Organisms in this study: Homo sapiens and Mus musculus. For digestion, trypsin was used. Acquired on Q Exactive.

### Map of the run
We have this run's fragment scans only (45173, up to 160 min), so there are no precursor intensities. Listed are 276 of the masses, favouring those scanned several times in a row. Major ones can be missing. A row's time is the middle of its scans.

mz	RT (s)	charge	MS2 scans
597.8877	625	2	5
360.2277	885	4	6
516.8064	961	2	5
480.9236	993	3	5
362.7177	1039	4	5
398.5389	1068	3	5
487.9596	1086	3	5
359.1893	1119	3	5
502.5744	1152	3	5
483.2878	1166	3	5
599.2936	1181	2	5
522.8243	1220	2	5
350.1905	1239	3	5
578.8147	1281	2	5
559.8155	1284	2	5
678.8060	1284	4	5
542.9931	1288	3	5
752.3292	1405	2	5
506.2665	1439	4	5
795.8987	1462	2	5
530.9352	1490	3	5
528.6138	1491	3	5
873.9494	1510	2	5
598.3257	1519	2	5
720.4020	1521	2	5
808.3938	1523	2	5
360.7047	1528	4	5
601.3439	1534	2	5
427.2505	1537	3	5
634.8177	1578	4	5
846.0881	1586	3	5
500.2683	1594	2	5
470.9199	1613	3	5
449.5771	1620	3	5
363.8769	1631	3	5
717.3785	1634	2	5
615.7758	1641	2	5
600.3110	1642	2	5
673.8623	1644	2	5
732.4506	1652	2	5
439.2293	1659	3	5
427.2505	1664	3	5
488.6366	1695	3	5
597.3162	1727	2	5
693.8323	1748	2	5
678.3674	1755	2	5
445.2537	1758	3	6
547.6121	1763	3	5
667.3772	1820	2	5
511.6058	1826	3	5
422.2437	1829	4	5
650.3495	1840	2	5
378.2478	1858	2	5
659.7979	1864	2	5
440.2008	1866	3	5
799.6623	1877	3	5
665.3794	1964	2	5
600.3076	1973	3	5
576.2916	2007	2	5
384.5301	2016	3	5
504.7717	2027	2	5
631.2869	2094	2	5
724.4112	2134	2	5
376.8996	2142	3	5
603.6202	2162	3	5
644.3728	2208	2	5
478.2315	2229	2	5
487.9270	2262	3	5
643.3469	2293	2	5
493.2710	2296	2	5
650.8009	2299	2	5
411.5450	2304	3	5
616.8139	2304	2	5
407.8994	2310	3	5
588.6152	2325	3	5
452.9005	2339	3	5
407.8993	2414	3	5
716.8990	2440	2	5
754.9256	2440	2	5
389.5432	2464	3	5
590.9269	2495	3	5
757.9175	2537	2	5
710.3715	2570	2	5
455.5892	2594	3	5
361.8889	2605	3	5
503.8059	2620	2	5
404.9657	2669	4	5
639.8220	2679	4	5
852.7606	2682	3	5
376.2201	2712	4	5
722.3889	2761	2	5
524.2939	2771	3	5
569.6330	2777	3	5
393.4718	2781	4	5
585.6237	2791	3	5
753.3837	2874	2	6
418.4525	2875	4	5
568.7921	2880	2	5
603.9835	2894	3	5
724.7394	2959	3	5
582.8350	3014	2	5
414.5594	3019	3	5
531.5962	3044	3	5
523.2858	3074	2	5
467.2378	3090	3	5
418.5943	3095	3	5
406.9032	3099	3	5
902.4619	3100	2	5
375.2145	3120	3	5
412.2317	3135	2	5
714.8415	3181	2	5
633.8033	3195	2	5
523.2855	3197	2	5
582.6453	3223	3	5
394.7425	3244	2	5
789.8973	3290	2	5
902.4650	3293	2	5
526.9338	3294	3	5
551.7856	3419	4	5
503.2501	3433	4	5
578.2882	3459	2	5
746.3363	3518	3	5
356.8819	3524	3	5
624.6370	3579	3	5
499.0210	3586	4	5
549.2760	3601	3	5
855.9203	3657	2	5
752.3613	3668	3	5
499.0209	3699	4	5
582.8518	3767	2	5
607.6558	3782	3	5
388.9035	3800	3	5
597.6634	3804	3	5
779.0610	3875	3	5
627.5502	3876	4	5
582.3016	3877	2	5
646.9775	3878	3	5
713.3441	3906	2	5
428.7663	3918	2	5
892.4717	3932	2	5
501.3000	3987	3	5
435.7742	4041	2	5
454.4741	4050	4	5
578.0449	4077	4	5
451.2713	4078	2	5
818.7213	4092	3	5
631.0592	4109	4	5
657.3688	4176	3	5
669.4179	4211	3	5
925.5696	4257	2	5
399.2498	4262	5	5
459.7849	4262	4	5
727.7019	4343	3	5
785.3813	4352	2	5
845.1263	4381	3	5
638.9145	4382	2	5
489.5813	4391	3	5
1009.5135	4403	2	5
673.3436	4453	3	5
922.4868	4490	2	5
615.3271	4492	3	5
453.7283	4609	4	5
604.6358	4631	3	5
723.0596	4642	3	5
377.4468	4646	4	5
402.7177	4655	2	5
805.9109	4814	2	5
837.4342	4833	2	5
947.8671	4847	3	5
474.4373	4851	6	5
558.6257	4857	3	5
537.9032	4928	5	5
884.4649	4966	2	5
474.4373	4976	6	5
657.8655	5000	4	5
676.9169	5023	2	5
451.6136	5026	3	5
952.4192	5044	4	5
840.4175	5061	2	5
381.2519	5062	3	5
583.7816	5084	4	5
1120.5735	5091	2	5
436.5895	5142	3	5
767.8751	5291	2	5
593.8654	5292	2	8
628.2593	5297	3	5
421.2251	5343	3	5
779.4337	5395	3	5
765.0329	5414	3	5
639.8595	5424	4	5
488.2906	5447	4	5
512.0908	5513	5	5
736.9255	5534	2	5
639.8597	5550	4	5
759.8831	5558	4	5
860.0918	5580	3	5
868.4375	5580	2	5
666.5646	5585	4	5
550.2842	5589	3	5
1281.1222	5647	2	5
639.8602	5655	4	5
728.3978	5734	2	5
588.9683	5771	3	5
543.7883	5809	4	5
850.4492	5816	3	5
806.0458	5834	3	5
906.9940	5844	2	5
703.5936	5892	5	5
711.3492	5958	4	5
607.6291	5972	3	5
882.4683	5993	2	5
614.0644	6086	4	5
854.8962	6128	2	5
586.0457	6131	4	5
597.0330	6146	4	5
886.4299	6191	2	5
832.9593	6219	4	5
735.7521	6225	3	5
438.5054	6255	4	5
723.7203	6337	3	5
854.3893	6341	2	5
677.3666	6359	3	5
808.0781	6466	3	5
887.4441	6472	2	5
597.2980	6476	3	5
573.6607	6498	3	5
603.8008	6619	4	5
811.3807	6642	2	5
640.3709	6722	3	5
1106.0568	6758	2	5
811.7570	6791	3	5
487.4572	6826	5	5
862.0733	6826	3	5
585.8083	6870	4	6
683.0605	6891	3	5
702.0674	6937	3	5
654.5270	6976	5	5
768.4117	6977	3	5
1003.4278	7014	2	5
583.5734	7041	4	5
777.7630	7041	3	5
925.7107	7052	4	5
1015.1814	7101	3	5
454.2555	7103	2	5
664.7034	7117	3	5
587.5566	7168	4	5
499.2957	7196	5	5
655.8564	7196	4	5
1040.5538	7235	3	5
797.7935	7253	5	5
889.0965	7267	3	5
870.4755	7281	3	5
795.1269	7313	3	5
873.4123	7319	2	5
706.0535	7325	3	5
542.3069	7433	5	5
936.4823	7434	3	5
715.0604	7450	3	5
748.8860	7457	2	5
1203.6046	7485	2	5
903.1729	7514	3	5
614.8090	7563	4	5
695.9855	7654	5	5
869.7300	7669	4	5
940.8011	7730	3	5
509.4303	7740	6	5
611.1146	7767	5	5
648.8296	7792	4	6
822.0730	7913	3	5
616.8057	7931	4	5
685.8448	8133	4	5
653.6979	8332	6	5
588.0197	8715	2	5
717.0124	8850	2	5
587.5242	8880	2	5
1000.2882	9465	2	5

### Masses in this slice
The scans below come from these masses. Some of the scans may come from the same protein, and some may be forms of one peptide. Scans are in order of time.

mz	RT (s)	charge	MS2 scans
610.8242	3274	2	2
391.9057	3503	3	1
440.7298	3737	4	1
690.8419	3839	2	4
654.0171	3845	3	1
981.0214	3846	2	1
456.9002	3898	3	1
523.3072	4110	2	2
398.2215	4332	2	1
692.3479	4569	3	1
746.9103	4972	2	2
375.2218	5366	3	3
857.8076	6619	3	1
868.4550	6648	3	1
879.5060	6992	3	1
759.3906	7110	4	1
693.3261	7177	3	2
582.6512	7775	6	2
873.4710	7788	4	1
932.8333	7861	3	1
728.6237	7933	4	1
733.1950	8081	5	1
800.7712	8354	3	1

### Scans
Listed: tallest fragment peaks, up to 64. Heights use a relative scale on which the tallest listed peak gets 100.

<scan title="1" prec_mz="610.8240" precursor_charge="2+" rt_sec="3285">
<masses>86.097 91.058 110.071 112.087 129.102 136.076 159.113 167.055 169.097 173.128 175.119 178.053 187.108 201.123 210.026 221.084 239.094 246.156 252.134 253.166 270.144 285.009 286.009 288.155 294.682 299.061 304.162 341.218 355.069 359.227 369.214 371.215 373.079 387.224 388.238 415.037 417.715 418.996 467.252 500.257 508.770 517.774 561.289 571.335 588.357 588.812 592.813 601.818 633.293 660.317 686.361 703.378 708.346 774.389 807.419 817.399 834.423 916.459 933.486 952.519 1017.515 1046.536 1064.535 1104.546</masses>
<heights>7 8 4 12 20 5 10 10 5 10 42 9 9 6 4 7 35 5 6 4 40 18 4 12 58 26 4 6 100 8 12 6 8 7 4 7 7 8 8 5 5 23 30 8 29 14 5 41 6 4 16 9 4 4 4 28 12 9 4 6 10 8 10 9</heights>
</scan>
Peptide call: VSTVMDTVGRR [high]
From: Complex I assembly factor ACAD9, mitochondrial (ACAD9, Q9H845)
Assigned peaks: y5++ = 294.682, y1 = 175.119, precursor-H2O++ = 601.818, b3-H2O = 270.144, y10++ = 561.289, y5 = 588.357, y7-NH3 = 817.399, y9++ = 517.774, y6-NH3 = 686.361, y7 = 834.423, imm R-NH3 = 112.087, b4-H2O = 369.214, b3 = 288.155, y9-NH3 = 1017.515, internal TV-CO = 173.128, a2 = 159.113, y8-NH3 = 916.459, y10-NH3 = 1104.546, y6 = 703.378, b2 = 187.108, b10 = 1046.536, y8++ = 467.252, a4 = 359.227, y5-NH3 = 571.335, y7++ = 417.715, b4 = 387.224, internal TV = 201.123, y3-NH3 = 371.215, b6 = 633.293, y9-H2O++ = 508.770, b5-H2O = 500.257, b2-H2O = 169.097, y3 = 388.238, y8 = 933.486

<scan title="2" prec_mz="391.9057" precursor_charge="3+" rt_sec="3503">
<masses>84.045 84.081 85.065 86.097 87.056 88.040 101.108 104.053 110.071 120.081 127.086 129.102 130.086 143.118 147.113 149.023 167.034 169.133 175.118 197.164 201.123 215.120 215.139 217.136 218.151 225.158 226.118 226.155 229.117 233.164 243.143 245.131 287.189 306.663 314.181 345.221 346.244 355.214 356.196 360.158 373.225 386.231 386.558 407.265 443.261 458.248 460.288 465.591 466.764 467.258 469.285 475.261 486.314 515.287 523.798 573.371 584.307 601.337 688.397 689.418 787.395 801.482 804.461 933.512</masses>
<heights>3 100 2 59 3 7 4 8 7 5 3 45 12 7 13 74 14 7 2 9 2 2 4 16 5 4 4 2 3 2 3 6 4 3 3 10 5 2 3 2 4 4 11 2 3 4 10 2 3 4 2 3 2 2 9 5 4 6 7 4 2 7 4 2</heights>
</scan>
Peptide call: KLMLDLNKAK [high]
From: Trifunctional enzyme subunit beta, mitochondrial (HADHB, P55084)
Assigned peaks: imm K-NH3 = 84.081, imm L/I = 86.097, y1-H2O = 129.102, y1 = 147.113, y1-NH3 = 130.086, y4 = 460.288, imm M = 104.053, y6 = 688.397, y7 = 801.482, imm D = 88.040, b5 = 601.337, y2 = 218.151, y5 = 573.371, y3 = 346.244, b5-NH3 = 584.307, y8-NH3++ = 458.248, b2-NH3 = 225.158, y5++ = 287.189, b3 = 373.225, precursor-NH3+++ = 386.231, a1 = 101.108, y4-NH3 = 443.261, imm N = 87.056, b3-NH3 = 356.196, internal NKA = 314.181, y8++ = 466.764, y2-NH3 = 201.123, internal MLD = 360.158, b4 = 486.314, b3-H2O = 355.214, b4-NH3 = 469.285

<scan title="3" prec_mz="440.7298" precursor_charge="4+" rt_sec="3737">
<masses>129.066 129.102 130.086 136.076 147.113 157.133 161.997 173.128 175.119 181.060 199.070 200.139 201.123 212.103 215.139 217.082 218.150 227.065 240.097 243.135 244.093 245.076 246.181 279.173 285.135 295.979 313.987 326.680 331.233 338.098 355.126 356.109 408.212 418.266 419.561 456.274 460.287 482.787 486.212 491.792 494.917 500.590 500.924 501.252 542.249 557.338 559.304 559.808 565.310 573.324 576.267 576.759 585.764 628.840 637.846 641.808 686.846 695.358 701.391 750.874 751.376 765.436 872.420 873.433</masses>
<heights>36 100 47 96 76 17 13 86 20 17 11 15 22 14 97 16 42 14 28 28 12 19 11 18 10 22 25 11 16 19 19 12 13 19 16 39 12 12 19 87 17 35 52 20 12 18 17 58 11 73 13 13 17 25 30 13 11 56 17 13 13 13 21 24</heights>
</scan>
Peptide call: LEQDEYALRSHSLAK [high]
From: Trifunctional enzyme subunit beta, mitochondrial (HADHB, P55084)
Assigned peaks: y1-H2O = 129.102, a2 = 215.139, imm Y = 136.076, y9++ = 491.792, y1 = 147.113, y10++ = 573.324, y12++ = 695.358, y1-NH3 = 130.086, y2 = 218.150, y8++ = 456.274, y11++ = 637.846, b2 = 243.135, y11-H2O++ = 628.840, y2-NH3 = 201.123, internal DE = 245.076, y4 = 418.266, y3 = 331.233, internal DE-CO = 217.082, y2-H2O = 200.139, internal DE-H2O = 227.065, y13-NH3++ iso1 = 751.376, y13-NH3++ = 750.874, y9-H2O++ = 482.787, internal QD = 244.093, y12-NH3++ = 686.846

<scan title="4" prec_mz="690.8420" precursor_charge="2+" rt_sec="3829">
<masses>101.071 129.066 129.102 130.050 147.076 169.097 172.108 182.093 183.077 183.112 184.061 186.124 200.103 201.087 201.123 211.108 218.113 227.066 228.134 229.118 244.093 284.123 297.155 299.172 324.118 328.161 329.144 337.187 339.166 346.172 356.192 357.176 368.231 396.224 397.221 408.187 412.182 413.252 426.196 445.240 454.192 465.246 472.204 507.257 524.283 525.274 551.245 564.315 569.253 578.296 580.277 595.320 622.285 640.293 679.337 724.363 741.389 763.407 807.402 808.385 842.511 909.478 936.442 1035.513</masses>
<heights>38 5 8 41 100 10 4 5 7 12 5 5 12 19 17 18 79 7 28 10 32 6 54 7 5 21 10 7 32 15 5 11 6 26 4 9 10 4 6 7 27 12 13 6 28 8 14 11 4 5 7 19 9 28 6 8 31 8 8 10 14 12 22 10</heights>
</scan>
Peptide call: EVQDPAPAQVQAQ [high]
From: a variant or close relative of Large ribosomal subunit protein mL43 (MRPL43, Q8N983)
Assigned peaks: y1 = 147.076, y2 = 218.113, internal PAQ = 297.155, y1-NH3 = 130.050, imm Q = 101.071, internal QD = 244.093, b3-H2O = 339.166, y7 = 741.389, b6 = 640.293, internal VQ = 228.134, internal PAQVQ = 524.283, b4-H2O = 454.192, internal PAQV = 396.224, b9 = 936.442, y3-H2O = 328.161, internal PAQVQA = 595.320, y2-NH3 = 201.087, b2-H2O = 211.108, a2 = 201.123, y3 = 346.172, b5-H2O = 551.245, b4 = 472.204, y2-H2O = 200.103, internal PAPAQ = 465.246, y9 = 909.478, internal PAPAQV = 564.315, b3 = 357.176, y3-NH3 = 329.144, internal PA = 169.097, b10 = 1035.513, b2 = 229.118, internal QDPA = 412.182, b8 = 808.385, b6-H2O = 622.285, y7-NH3 = 724.363, y4 = 445.240, internal PAPA = 337.187, internal AQV = 299.172, internal DPA = 284.123, y1-H2O = 129.066, internal QVQ = 356.192, b5 = 569.253

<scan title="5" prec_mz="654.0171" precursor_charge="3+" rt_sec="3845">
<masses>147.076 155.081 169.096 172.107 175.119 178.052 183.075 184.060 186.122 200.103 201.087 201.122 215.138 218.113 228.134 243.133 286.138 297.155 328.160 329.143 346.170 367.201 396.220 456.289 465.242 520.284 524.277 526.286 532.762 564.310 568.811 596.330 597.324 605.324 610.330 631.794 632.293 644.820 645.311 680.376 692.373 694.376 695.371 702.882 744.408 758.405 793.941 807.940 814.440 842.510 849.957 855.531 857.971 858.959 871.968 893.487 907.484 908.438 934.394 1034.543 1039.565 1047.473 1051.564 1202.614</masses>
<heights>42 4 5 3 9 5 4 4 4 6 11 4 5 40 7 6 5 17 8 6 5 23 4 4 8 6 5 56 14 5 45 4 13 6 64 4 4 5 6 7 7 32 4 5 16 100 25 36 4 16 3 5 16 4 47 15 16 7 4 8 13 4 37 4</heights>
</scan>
Against scan 4, this peptide measures about 579.36 Da heavier. Recurring here: that scan's y1, y2 and y3. Shifted by that mass: that scan's b4 to 1051.564 (b9 here).
Peptide call: GLRPREVQDPAPAQVQAQ [fairly high]
From: a variant or close relative of Large ribosomal subunit protein mL43 (MRPL43, Q8N983)
Assigned peaks: b14++ = 758.405, b11++ = 610.330, b9++ = 526.286, b16++ = 871.968, y1 = 147.076, y2 = 218.113, b9 = 1051.564, b15++ = 807.940, b13++ = 694.376, internal PAQ = 297.155, b17++ = 907.484, y2-NH3 = 201.087, y3-H2O = 328.160, internal PAPAQ = 465.242, b9-NH3 = 1034.543, internal VQ = 228.134, y2-H2O = 200.103, y3-NH3 = 329.143, internal PA = 169.096, y3 = 346.170, internal PAPAQV = 564.310

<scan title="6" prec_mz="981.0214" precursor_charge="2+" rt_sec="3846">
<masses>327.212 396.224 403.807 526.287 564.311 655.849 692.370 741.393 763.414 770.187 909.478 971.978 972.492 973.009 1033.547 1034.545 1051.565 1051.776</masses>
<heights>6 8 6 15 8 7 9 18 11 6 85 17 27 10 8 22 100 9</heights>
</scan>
Peptide call: GLRPREVQDPAPAQVQAQ selected as M+1 [low]
From: a variant or close relative of Large ribosomal subunit protein mL43 (MRPL43, Q8N983), if the peptide is right
Assigned peaks: b9 = 1051.565, y9 = 909.478, b9-NH3 = 1034.545, y7 = 741.393, b9++ = 526.287, internal PAPAQV = 564.311, internal PAQV = 396.224, b9-H2O = 1033.547, b3 = 327.212

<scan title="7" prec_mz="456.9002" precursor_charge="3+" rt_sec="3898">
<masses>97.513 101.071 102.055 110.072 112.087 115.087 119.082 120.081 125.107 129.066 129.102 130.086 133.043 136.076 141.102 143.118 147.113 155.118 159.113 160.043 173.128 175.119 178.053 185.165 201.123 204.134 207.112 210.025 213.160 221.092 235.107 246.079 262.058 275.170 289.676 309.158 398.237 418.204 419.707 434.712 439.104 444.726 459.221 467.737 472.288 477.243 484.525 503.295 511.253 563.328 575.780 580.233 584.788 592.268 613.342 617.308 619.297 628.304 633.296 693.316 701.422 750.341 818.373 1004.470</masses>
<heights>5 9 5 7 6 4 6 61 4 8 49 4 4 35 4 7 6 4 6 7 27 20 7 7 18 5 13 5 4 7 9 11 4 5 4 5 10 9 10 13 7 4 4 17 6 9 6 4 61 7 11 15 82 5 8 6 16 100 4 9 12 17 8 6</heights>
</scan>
Peptide call: LSFSVSRDGASSR [high]
From: Large ribosomal subunit protein mL43 (MRPL43, Q8N983)
Assigned peaks: y12++ = 628.304, y11++ = 584.788, imm F = 120.081, y10++ = 511.253, a2 = 173.128, y1 = 175.119, b2 = 201.123, y9++ = 467.737, y12-H2O++ = 619.297, internal SF-CO = 207.112, y11-H2O++ = 575.780, y8++ = 418.204, internal SF = 235.107, y5 = 477.243, internal GA-CO = 101.071, y8-NH3 = 818.373, internal GA = 129.066, imm R-NH3 = 112.087, y10-NH3 = 1004.470, y6 = 592.268, y9-NH3++ = 459.221

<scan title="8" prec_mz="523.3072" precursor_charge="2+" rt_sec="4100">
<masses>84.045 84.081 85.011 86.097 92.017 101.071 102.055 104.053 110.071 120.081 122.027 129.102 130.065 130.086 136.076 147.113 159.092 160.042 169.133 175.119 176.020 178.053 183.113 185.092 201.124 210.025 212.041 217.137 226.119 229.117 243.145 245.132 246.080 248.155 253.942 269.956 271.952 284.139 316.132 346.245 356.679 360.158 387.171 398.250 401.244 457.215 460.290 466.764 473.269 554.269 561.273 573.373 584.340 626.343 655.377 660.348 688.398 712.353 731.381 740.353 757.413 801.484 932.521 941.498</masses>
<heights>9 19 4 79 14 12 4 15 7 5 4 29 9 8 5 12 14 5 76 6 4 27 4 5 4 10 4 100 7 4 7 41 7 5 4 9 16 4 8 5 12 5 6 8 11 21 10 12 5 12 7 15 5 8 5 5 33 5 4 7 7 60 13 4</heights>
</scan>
Compared with scan 2, the neutral mass is about 128.10 Da lighter. The peaks in common include scan 2's y1, y3, y4, y5, y6, y7 and y8++. Shifted by that mass: scan 2's b3 to 245.132 (b2 here).
Peptide call: LMLDLNKAK [high]
From: Trifunctional enzyme subunit beta, mitochondrial (HADHB, P55084)
Assigned peaks: a2 = 217.137, imm L/I = 86.097, y7 = 801.484, b2 = 245.132, y6 = 688.398, y1-H2O = 129.102, imm K-NH3 = 84.081, imm M = 104.053, y5 = 573.373, y8 = 932.521, y8++ = 466.764, y1 = 147.113, y7++ = 401.244, y4 = 460.290, y1-NH3 = 130.086, internal NK = 243.145, y3 = 346.245, internal MLD = 360.158, internal LD = 229.117, y2-NH3 = 201.124

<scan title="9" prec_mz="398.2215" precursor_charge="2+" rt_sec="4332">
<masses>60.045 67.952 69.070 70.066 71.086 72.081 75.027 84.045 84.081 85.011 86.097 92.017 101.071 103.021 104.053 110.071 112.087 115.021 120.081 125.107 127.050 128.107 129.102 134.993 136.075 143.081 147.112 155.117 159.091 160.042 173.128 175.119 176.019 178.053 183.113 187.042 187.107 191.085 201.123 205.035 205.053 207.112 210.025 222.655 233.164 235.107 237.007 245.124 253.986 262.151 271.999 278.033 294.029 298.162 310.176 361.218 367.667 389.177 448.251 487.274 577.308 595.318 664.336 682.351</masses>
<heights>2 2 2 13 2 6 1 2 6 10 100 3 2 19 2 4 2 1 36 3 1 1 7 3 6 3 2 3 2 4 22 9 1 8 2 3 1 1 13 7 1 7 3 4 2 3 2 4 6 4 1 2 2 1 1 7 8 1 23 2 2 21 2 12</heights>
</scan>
Against scan 7, the neutral mass is about 573.25 Da lighter. Shared peaks include scan 7's b2 and y1. Moved by the same mass, divided by the ion's charge: that scan's y11++ to 298.162 (y5++ here).
Peptide call: LSFSVSR [high]
From: Large ribosomal subunit protein mL43 (MRPL43, Q8N983)
Assigned peaks: imm L/I = 86.097, imm F = 120.081, y4 = 448.251, a2 = 173.128, y5 = 595.318, b2 = 201.123, y6 = 682.351, y1 = 175.119, internal SF-CO = 207.112, y3 = 361.218, imm V = 72.081, y2 = 262.151, y2-NH3 = 245.124, internal SF = 235.107, imm S = 60.045, imm R-NH3 = 112.087, y6-H2O = 664.336, b2-H2O = 183.113, y5-H2O = 577.308, y5++ = 298.162, internal SV = 187.107

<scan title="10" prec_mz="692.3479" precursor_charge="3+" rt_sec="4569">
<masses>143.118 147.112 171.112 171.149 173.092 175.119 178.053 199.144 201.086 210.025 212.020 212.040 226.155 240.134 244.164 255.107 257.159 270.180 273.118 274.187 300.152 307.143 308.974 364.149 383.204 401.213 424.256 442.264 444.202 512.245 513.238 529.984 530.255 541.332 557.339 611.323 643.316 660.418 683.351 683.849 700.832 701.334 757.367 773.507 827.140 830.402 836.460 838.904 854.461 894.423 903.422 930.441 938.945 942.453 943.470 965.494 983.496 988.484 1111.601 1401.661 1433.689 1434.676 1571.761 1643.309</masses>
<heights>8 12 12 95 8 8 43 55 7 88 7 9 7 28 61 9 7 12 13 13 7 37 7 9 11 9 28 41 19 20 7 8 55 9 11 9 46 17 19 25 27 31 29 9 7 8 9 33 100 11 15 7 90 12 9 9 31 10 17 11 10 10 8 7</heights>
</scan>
Peptide call: VVAEYLN(+0.98)GAVREESIHC(+57.02)K [fairly high]
From: Large ribosomal subunit protein mL43 (MRPL43, Q8N983)
Assigned peaks: a2 = 171.149, y16++ = 938.945, b2 = 199.144, y11++ = 643.316, y2 = 307.143, y14++ = 838.904, y12++ iso1 = 701.334, y13++ = 757.367, y12++ = 700.832, y3 = 444.202, y15++ = 903.422, b3 = 270.180, y1 = 147.112, y15-H2O++ = 894.423, y17++ = 988.484, internal AEY = 364.149, internal VAE = 300.152

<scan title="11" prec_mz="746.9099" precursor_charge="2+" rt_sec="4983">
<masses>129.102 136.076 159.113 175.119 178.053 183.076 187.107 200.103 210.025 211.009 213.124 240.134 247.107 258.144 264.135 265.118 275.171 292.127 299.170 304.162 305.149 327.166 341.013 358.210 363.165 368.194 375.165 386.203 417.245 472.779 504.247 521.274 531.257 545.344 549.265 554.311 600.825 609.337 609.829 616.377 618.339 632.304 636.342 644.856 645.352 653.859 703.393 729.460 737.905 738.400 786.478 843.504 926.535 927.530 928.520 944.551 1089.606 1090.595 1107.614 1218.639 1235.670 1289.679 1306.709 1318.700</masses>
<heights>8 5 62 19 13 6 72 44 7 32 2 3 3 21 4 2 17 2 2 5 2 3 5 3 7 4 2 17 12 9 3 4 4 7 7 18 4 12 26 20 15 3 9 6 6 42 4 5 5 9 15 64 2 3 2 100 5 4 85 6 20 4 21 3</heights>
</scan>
Peptide call: SVAQYTGGIAKLER [high]
From: Mitochondrial-processing peptidase subunit alpha (PMPCA, Q10713)
Assigned peaks: y9 = 944.551, y10 = 1107.614, b2 = 187.107, y8 = 843.504, a2 = 159.113, internal AQ = 200.103, y12++ = 653.859, y11-NH3++ = 609.829, b3 = 258.144, y12 = 1306.709, y11 = 1235.670, y5 = 616.377, y1 = 175.119, y10++ = 554.311, b4 = 386.203, y7 = 786.478, y11++ = 618.339, y3 = 417.245, y11-H2O++ = 609.337, y9++ = 472.779, precursor-NH3++ = 738.400, b5 = 549.265, y4 = 545.344, internal AQY = 363.165, y12-H2O++ iso1 = 645.352, y12-H2O++ = 644.856, y11-NH3 = 1218.639, y2 = 304.162, y6 = 729.460, imm Y = 136.076, precursor-H2O++ = 737.905, y10-H2O = 1089.606, b4-H2O = 368.194, a5 = 521.274, y12-NH3 = 1289.679, internal QY-CO = 264.135, y13++ = 703.393, y10-NH3 = 1090.595, b5-H2O = 531.257, a4 = 358.210, internal YT-H2O = 247.107, y9-NH3 = 927.530, b6-H2O = 632.304, b13 = 1318.700, b3-H2O = 240.134, internal QY = 292.127, y9-H2O = 926.535, internal VAQ = 299.170, internal YT = 265.118

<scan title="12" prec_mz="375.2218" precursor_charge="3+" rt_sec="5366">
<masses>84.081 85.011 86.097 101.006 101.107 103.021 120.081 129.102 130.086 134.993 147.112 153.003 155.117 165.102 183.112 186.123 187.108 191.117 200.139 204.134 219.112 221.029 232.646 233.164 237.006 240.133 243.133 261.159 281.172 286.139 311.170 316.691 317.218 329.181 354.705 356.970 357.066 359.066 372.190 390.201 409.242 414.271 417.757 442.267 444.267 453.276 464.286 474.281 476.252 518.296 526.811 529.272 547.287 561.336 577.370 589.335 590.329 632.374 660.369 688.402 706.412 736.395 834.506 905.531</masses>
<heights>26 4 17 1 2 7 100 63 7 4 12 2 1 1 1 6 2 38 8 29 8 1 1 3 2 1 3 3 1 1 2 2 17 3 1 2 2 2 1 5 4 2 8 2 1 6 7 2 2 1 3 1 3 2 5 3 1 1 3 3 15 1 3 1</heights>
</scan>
Peptide call: AFAKELFLGK [high]
From: Complex I assembly factor ACAD9, mitochondrial (ACAD9, Q9H845)
Assigned peaks: imm F = 120.081, y1-H2O = 129.102, a2 = 191.117, y2 = 204.134, imm K-NH3 = 84.081, imm L/I = 86.097, y3 = 317.218, y6 = 706.412, y1 = 147.112, internal AK = 200.139, y7++ = 417.757, b2 = 219.112, y1-NH3 = 130.086, y4 = 464.286, y8++ = 453.276, y2-H2O = 186.123, y5 = 577.370, internal ELF = 390.201, y7-NH3++ = 409.242, b5 = 547.287, internal LF-CO = 233.164, internal EL = 243.133, y6-H2O = 688.402, y7 = 834.506, internal AKE = 329.181, b6 = 660.369, y9++ = 526.811, internal LF = 261.159, imm K = 101.107, y2-NH3 = 187.108, internal AKEL = 442.267, internal FAKE = 476.252, internal AKE-H2O = 311.170, internal ELF-H2O = 372.190, y9-NH3++ = 518.296, b5-H2O = 529.272, a6 = 632.374, y8-H2O++ = 444.267, y4++ = 232.646

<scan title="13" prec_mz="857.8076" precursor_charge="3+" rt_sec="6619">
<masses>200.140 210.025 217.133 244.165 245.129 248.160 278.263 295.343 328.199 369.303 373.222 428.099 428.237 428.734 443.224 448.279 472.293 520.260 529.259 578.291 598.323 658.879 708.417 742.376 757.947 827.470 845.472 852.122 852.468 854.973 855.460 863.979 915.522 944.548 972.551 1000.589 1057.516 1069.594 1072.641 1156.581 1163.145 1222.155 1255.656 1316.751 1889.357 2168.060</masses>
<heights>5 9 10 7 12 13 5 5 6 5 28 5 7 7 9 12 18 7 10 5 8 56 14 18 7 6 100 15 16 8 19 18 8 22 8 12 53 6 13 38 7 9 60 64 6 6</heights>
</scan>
Peptide call: KAQDEGLLSDVVPFKVPGKDTVTK [high]
From: Trifunctional enzyme subunit beta, mitochondrial (HADHB, P55084)
Assigned peaks: y8 = 845.472, y12 = 1316.751, b12 = 1255.656, y12++ = 658.879, b10 = 1057.516, b11 = 1156.581, internal PFK = 373.222, y9 = 944.548, b8 = 855.460, b16++ = 863.979, b7 = 742.376, internal VPFK = 472.293, precursor-NH3+++ = 852.122, y13++ = 708.417, y2 = 248.160, y10 = 1072.641, y4 = 448.279, y19++ = 1000.589, internal PF = 245.129, b10++ = 529.259, internal PF-CO = 217.133, y23++ = 1222.155, b4 = 443.224, internal PGKDTV = 598.323, b16-H2O++ = 854.973, y17++ = 915.522, b10-H2O++ = 520.260, b8++ = 428.237, y14++ = 757.947, y8-H2O = 827.470, b3 = 328.199, b2 = 200.140

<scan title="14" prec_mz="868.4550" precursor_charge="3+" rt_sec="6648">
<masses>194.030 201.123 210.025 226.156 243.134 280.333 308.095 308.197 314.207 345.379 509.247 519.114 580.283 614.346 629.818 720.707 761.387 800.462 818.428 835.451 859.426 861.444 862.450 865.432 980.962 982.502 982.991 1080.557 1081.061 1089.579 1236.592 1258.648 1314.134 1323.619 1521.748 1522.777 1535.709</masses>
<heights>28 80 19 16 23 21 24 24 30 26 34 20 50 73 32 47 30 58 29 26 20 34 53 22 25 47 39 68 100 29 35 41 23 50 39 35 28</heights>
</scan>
Peptide call: SLIEPVNQSIVVSGESGAGKTWTSR selected as M+1 [fairly high]
From: Unconventional myosin-XIX (MYO19, Q96H55)
Assigned peaks: y21++ iso1 = 1081.061, b2 = 201.123, y21++ = 1080.557, precursor-NH3+++ = 862.450, y13 = 1323.619, y19++ = 982.502, y15 = 1521.748, y12 = 1236.592, y17++ = 861.444, y15++ = 761.387, b3 = 314.207, y7 = 835.451

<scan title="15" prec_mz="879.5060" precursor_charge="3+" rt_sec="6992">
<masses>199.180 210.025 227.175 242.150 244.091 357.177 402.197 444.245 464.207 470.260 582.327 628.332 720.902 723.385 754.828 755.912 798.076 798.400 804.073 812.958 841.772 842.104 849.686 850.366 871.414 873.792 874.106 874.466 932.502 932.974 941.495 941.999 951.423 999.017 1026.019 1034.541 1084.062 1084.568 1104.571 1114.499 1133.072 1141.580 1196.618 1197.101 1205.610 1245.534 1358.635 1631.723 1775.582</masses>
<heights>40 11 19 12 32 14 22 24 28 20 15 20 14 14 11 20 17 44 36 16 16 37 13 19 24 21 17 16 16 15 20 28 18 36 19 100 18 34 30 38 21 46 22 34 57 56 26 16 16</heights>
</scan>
Peptide call: unidentified

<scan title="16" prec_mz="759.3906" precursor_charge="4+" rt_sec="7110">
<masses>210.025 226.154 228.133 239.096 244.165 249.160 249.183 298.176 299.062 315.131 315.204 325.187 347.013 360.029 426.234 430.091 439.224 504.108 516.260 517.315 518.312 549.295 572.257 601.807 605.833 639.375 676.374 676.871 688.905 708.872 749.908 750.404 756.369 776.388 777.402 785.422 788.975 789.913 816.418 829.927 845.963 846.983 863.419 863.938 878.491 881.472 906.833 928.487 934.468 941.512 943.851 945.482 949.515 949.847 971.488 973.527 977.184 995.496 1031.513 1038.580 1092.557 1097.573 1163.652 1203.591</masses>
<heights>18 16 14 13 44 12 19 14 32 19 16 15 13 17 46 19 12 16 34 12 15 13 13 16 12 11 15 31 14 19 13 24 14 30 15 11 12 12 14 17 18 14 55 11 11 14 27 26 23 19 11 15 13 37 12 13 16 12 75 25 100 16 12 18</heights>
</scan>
Peptide call: YLPKLASGEHIAAFC(+57.02)LTEPASGSDAASIR selected as M+2 [fairly high]
From: Complex I assembly factor ACAD9, mitochondrial (ACAD9, Q9H845)
Assigned peaks: y11 = 1031.513, y9 = 863.419, y11++ = 516.260, b13++ iso1 = 676.871, y8 = 776.388, b17-NH3++ = 928.487, b14++ iso1 = 750.404, y10 = 934.468, b9-H2O = 941.512, b15++ = 829.927, b13++ = 676.374, b14++ = 749.908, y12-NH3++ = 572.257, a2 = 249.160, y5 = 517.315

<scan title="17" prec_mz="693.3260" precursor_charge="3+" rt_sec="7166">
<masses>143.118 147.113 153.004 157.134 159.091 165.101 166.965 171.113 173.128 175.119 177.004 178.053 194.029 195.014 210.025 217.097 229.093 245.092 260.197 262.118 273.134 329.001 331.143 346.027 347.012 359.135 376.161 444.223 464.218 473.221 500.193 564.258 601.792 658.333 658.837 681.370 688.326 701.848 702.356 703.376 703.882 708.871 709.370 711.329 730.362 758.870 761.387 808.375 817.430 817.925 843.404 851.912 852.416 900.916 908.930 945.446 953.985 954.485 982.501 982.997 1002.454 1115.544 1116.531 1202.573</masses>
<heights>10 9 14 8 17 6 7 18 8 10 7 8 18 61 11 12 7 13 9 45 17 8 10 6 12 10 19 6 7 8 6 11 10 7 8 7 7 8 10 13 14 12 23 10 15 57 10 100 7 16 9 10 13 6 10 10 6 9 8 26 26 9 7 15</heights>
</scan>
Peptide call: FNNWGGSLSLGHPFGATGCR [high]
From: Trifunctional enzyme subunit beta, mitochondrial (HADHB, P55084)
Assigned peaks: y8 = 808.375, y16++ = 758.870, b2 = 262.118, y10 = 1002.454, b3 = 376.161, internal LG = 171.113, imm W = 159.091, y12 = 1202.573, y15++ = 730.362, b2-NH3 = 245.092, y17++ iso1 = 852.416, y6 = 564.258, y9 = 945.446, b3-NH3 = 359.135, y14++ iso1 = 702.356, y17++ = 851.912, y18++ = 908.930, internal LG-CO = 143.118, y12++ = 601.792, y7 = 711.329, y1 = 175.119, y11 = 1115.544, y17-NH3++ = 843.404, y13++ iso1 = 658.837, y14++ = 701.848, y9++ = 473.221, internal NN = 229.093, y13++ = 658.333, y9-H2O++ = 464.218, b18++ = 900.916

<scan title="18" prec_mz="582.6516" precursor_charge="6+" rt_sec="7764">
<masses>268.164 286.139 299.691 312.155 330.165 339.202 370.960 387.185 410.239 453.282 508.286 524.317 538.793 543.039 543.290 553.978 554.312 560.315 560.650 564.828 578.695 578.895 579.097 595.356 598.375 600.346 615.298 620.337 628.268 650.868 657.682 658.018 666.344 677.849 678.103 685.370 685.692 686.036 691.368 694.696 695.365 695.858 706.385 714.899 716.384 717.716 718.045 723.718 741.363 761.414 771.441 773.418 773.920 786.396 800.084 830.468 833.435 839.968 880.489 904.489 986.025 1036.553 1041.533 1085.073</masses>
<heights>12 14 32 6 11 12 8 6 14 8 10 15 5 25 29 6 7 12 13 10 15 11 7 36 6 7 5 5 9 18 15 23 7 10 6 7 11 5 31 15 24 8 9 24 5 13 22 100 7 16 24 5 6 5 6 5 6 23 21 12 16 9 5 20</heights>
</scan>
Peptide call: GKPAVAALGDLTDLPTYEHIQTALSSKDGRLPR [high]
From: Mitochondrial-processing peptidase subunit alpha (PMPCA, Q10713)
Assigned peaks: y19+++ = 723.718, b7 = 595.356, y5++ = 299.691, y18+++ = 691.368, y13++ = 714.899, y14++ = 771.441, y17+++ iso1 = 658.018, y15++ = 839.968, b10 = 880.489, y19++ = 1085.073, y12++ = 650.868, y20+++ = 761.414, y17++ = 986.025, b6 = 524.317, y17+++ = 657.682, internal LGD = 286.139, internal PAVAA = 410.239, y15+++ iso1 = 560.650, internal PAVA = 339.202, y16++ = 904.489, y15+++ = 560.315, internal PAV = 268.164, internal DLT = 330.165, y10++ = 564.828, y9++ = 508.286, y18++ = 1036.553, internal PTYEH = 628.268, y13-NH3++ = 706.385, b5 = 453.282, y11++ = 600.346, internal DLT-H2O = 312.155, y22+++ = 833.435, y5 = 598.375, internal GDLT = 387.185

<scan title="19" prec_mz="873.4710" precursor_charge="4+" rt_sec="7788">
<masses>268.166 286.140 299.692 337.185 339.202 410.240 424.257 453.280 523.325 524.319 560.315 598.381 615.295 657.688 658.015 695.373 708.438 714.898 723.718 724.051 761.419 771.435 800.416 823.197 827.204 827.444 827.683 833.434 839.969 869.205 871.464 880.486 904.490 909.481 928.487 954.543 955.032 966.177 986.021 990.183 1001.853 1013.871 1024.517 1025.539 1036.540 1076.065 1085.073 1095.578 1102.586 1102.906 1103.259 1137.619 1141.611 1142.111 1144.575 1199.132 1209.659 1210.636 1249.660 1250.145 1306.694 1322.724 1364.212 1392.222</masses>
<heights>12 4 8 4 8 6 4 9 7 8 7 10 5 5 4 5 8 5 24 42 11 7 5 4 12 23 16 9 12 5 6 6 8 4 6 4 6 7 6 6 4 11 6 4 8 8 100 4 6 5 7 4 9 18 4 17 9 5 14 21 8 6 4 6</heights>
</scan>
The same neutral mass as scan 18, in a different charge state and at about the same time. Shared peaks include that scan's y16++, y17++, y17+++, y18++, y19++, y19+++, y20+++ and y22+++.
Peptide call: GKPAVAALGDLTDLPTYEHIQTALSSKDGRLPR [high]
From: Mitochondrial-processing peptidase subunit alpha (PMPCA, Q10713)
Assigned peaks: y19++ = 1085.073, y19+++ iso1 = 724.051, y19+++ = 723.718, y20++ iso1 = 1142.111, y21++ = 1199.132, y22++ = 1249.660, y15++ = 839.969, internal PAV = 268.166, y20+++ = 761.419, y5 = 598.381, b13 = 1209.659, y22+++ = 833.434, y20++ = 1141.611, b5 = 453.280, y16++ = 904.490, b6 = 524.319, y19-H2O++ = 1076.065, internal PAVA = 339.202, y5++ = 299.692, b8 = 708.438, y18++ = 1036.540, y14++ = 771.435, y26+++ = 966.177, y15+++ = 560.315, internal PAVAAL = 523.325, y17++ = 986.021, y25++ = 1392.222, b10 = 880.486, internal PAVAA = 410.240, y31+++ = 1102.586, y25+++ = 928.487, b14 = 1322.724, y13++ = 714.898, y17+++ = 657.688, precursor-NH3++++ = 869.205, y24+++ = 909.481, internal LGD = 286.140, b4-NH3 = 337.185

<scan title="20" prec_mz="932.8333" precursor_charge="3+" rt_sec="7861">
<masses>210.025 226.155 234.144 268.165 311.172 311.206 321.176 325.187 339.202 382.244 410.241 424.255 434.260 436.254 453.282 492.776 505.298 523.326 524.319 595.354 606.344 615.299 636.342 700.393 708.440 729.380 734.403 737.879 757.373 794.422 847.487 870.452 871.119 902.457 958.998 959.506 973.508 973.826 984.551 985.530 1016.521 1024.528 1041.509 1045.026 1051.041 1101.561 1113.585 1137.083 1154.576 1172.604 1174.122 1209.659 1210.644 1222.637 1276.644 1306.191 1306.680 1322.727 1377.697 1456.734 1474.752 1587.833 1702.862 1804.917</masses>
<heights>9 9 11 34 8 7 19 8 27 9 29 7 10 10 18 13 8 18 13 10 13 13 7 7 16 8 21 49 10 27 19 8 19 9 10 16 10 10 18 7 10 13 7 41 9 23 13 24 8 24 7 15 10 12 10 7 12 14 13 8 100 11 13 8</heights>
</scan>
Compared with scan 19, the neutral mass is about 694.38 Da lighter. The peaks in common include scan 19's b5, b6, b8 and b14. Moved by the same mass, divided by the ion's charge: scan 19's y15++ to 492.776 (y9++ here), y19++ to 737.879 (y13++ here), y20++ to 794.422 (y14++ here), y22++ to 902.457 (y16++ here), y25++ to 1045.026 (y19++ here).
Peptide call: GKPAVAALGDLTDLPTYEHIQTALSSK [high]
From: Mitochondrial-processing peptidase subunit alpha (PMPCA, Q10713)
Assigned peaks: y13 = 1474.752, y13++ = 737.879, y19++ = 1045.026, internal PAV = 268.165, internal PAVAA = 410.241, y14++ = 794.422, internal PAVA = 339.202, y22++ = 1172.604, y21++ = 1137.083, y20++ = 1101.561, y7 = 734.403, y3 = 321.176, y8 = 847.487, y25+++ = 871.119, y9 = 984.551, internal PAVAAL = 523.326, b5 = 453.282, b8 = 708.440, y17++ iso1 = 959.506, b14 = 1322.727, y15 = 1702.862, y6 = 606.344, y12 = 1377.697, y9++ = 492.776, y10 = 1113.585, b6 = 524.319, y2 = 234.144, y14 = 1587.833, y17++ = 958.998, b5-NH3 = 436.254, y18++ = 1016.521, b7 = 595.354, y11 = 1276.644, y4 = 434.260, y16++ = 902.457, internal KP = 226.155, y5 = 505.298, y13-H2O = 1456.734, y25++ = 1306.191

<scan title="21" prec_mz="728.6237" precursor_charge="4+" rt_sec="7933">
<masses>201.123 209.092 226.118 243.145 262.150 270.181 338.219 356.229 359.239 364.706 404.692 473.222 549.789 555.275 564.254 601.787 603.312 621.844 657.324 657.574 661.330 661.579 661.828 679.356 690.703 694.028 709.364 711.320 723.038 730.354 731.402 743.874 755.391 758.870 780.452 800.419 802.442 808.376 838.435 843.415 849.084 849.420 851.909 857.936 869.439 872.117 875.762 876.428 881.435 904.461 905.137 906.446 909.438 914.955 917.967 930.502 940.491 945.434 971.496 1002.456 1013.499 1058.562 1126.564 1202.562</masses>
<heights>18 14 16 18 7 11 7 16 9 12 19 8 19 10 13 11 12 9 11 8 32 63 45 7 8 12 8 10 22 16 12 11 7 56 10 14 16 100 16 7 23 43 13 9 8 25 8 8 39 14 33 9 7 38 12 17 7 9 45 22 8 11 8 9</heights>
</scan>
Compared with scan 17, this peptide measures about 833.51 Da heavier. Shared peaks include that scan's y9, y9++, y10, y12, y12++, y15++, y16++ and y17++.
Peptide call: VGLPPLEKFNNWGGSLSLGHPFGATGCR [fairly high]
From: Trifunctional enzyme subunit beta, mitochondrial (HADHB, P55084)
Assigned peaks: y8 = 808.376, y25++++ iso1 = 661.579, y16++ = 758.870, y25++++ iso2 = 661.828, y24+++ iso1 = 849.420, y25+++ = 881.435, y25++++ = 661.330, y24+++ = 849.084, y10 = 1002.456, y8++ = 404.692, y15++ = 730.354, y6 = 564.254, y17++ = 851.909, y12++ = 601.787, b3 = 270.181, y7 = 711.320, y9 = 945.434, y12 = 1202.562, y9++ = 473.222, b14++ = 755.391

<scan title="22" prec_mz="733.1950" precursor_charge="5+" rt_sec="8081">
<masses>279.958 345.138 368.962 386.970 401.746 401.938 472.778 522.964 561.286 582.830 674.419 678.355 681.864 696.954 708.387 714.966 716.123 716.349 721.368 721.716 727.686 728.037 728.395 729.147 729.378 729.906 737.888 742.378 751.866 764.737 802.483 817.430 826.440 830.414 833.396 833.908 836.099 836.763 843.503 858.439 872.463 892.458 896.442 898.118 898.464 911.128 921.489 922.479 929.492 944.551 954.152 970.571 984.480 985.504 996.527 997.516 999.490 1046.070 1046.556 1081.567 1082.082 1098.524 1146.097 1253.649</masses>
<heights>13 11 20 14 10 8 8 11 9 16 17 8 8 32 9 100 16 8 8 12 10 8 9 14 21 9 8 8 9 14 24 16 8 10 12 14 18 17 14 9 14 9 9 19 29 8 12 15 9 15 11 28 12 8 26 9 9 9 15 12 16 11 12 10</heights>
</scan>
Compared with scan 11, this peptide measures about 2169.13 Da heavier. Recurring here: scan 11's y8, y9 and y9++.
Peptide call: KYLLGVQPAWGSAEAVDIDRSVAQYTGGIAKLER [fairly high]
From: Mitochondrial-processing peptidase subunit alpha (PMPCA, Q10713)
Assigned peaks: b9 = 970.571, y18++ = 996.527, b7 = 802.483, y25+++ = 898.118, y24+++ = 836.099, b6 = 674.419, y9 = 944.551, y8 = 843.503, y21++ = 1146.097, y20++ = 1081.567, internal GSAE = 345.138, y27+++ = 954.152, y24++ = 1253.649, b7++ = 401.746, y19++ = 1046.070, b14-NH3++ = 742.378, y9++ = 472.778

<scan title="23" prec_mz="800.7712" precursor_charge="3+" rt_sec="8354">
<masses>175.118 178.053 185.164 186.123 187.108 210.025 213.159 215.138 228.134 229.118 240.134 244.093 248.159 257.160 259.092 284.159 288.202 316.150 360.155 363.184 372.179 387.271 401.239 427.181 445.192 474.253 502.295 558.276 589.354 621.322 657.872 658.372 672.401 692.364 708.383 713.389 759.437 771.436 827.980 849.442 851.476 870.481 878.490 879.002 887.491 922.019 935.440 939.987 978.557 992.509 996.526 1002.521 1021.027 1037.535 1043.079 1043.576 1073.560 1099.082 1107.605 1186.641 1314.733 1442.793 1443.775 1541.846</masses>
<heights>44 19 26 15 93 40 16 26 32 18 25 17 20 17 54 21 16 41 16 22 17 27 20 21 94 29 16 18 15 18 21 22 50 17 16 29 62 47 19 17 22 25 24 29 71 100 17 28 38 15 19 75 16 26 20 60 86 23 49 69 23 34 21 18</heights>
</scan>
Peptide call: SVEEISTLVQKLADQSGLDVIR [high]
From: Large ribosomal subunit protein mL43 (MRPL43, Q8N983)
Assigned peaks: y17++ = 922.019, b4 = 445.192, b2 = 187.108, y10 = 1073.560, y9 = 1002.521, y8 = 887.491, y11 = 1186.641, y7 = 759.437, internal EE = 259.092, y6 = 672.401, y20++ = 1107.605, y14++ = 771.436, y1 = 175.118, b3 = 316.150, y18++ = 978.557, y13 = 1442.793, internal VQ = 228.134, y13-NH3++ = 713.389, y3 = 387.271, internal LV-CO = 185.164, internal TL = 215.138, y16++ = 878.490, y12 = 1314.733, y20-NH3++ = 1099.082, y12++ iso1 = 658.372, y12++ = 657.872, b4-H2O = 427.181, y19++ = 1043.079, internal STLV = 401.239, y15++ = 827.980, b5 = 558.276, y14 = 1541.846, internal VE = 229.118, internal DQ = 244.093, internal QK = 257.160, internal EEI = 372.179, internal LV = 213.159, y2 = 288.202, y4 = 502.295

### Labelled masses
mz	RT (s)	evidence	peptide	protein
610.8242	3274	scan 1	VSTVMDTVGRR	ACAD9
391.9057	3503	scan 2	KLMLDLNKAK	HADHB
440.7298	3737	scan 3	LEQDEYALRSHSLAK	HADHB
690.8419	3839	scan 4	EVQDPAPAQVQAQ	a variant or close relative of MRPL43
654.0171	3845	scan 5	GLRPREVQDPAPAQVQAQ	a variant or close relative of MRPL43
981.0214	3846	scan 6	GLRPREVQDPAPAQVQAQ selected as M+1 (uncertain)	a variant or close relative of MRPL43, if the peptide is right
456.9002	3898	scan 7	LSFSVSRDGASSR	MRPL43
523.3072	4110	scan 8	LMLDLNKAK	HADHB
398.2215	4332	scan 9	LSFSVSR	MRPL43
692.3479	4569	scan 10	VVAEYLN(+0.98)GAVREESIHC(+57.02)K	MRPL43
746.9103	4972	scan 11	SVAQYTGGIAKLER	PMPCA
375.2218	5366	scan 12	AFAKELFLGK	ACAD9
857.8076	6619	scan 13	KAQDEGLLSDVVPFKVPGKDTVTK	HADHB
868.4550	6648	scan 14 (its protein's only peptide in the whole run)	SLIEPVNQSIVVSGESGAGKTWTSR selected as M+1	MYO19 (rests on one peptide)
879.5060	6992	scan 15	no label	-
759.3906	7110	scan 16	YLPKLASGEHIAAFC(+57.02)LTEPASGSDAASIR selected as M+2	ACAD9
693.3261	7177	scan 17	FNNWGGSLSLGHPFGATGCR	HADHB
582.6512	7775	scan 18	GKPAVAALGDLTDLPTYEHIQTALSSKDGRLPR	PMPCA
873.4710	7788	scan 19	GKPAVAALGDLTDLPTYEHIQTALSSKDGRLPR	PMPCA
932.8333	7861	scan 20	GKPAVAALGDLTDLPTYEHIQTALSSK	PMPCA
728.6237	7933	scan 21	VGLPPLEKFNNWGGSLSLGHPFGATGCR	HADHB
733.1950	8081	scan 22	KYLLGVQPAWGSAEAVDIDRSVAQYTGGIAKLER	PMPCA
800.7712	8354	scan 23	SVEEISTLVQKLADQSGLDVIR	MRPL43

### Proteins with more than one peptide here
- Scans 1, 12 and 16: 3 peptides of Complex I assembly factor ACAD9, mitochondrial (ACAD9, Q9H845). These scans cover residues 38-47, 165-193 and 460-470 of its 621 residues.
- Scans 2, 3, 8, 13, 17 and 21: 6 peptides of Trifunctional enzyme subunit beta, mitochondrial (HADHB, P55084). These scans cover residues 181-190, 239-277 and 409-436 of its 474 residues.
- Scans 4, 5, 7, 9, 10 and 23: 6 peptides of Large ribosomal subunit protein mL43 (MRPL43, Q8N983) or of its close relatives. Scan 6 may belong here too.
- Scans 11, 18, 19, 20 and 22: 4 peptides of Mitochondrial-processing peptidase subunit alpha (PMPCA, Q10713). These scans cover residues 269-302 and 487-519 of its 525 residues.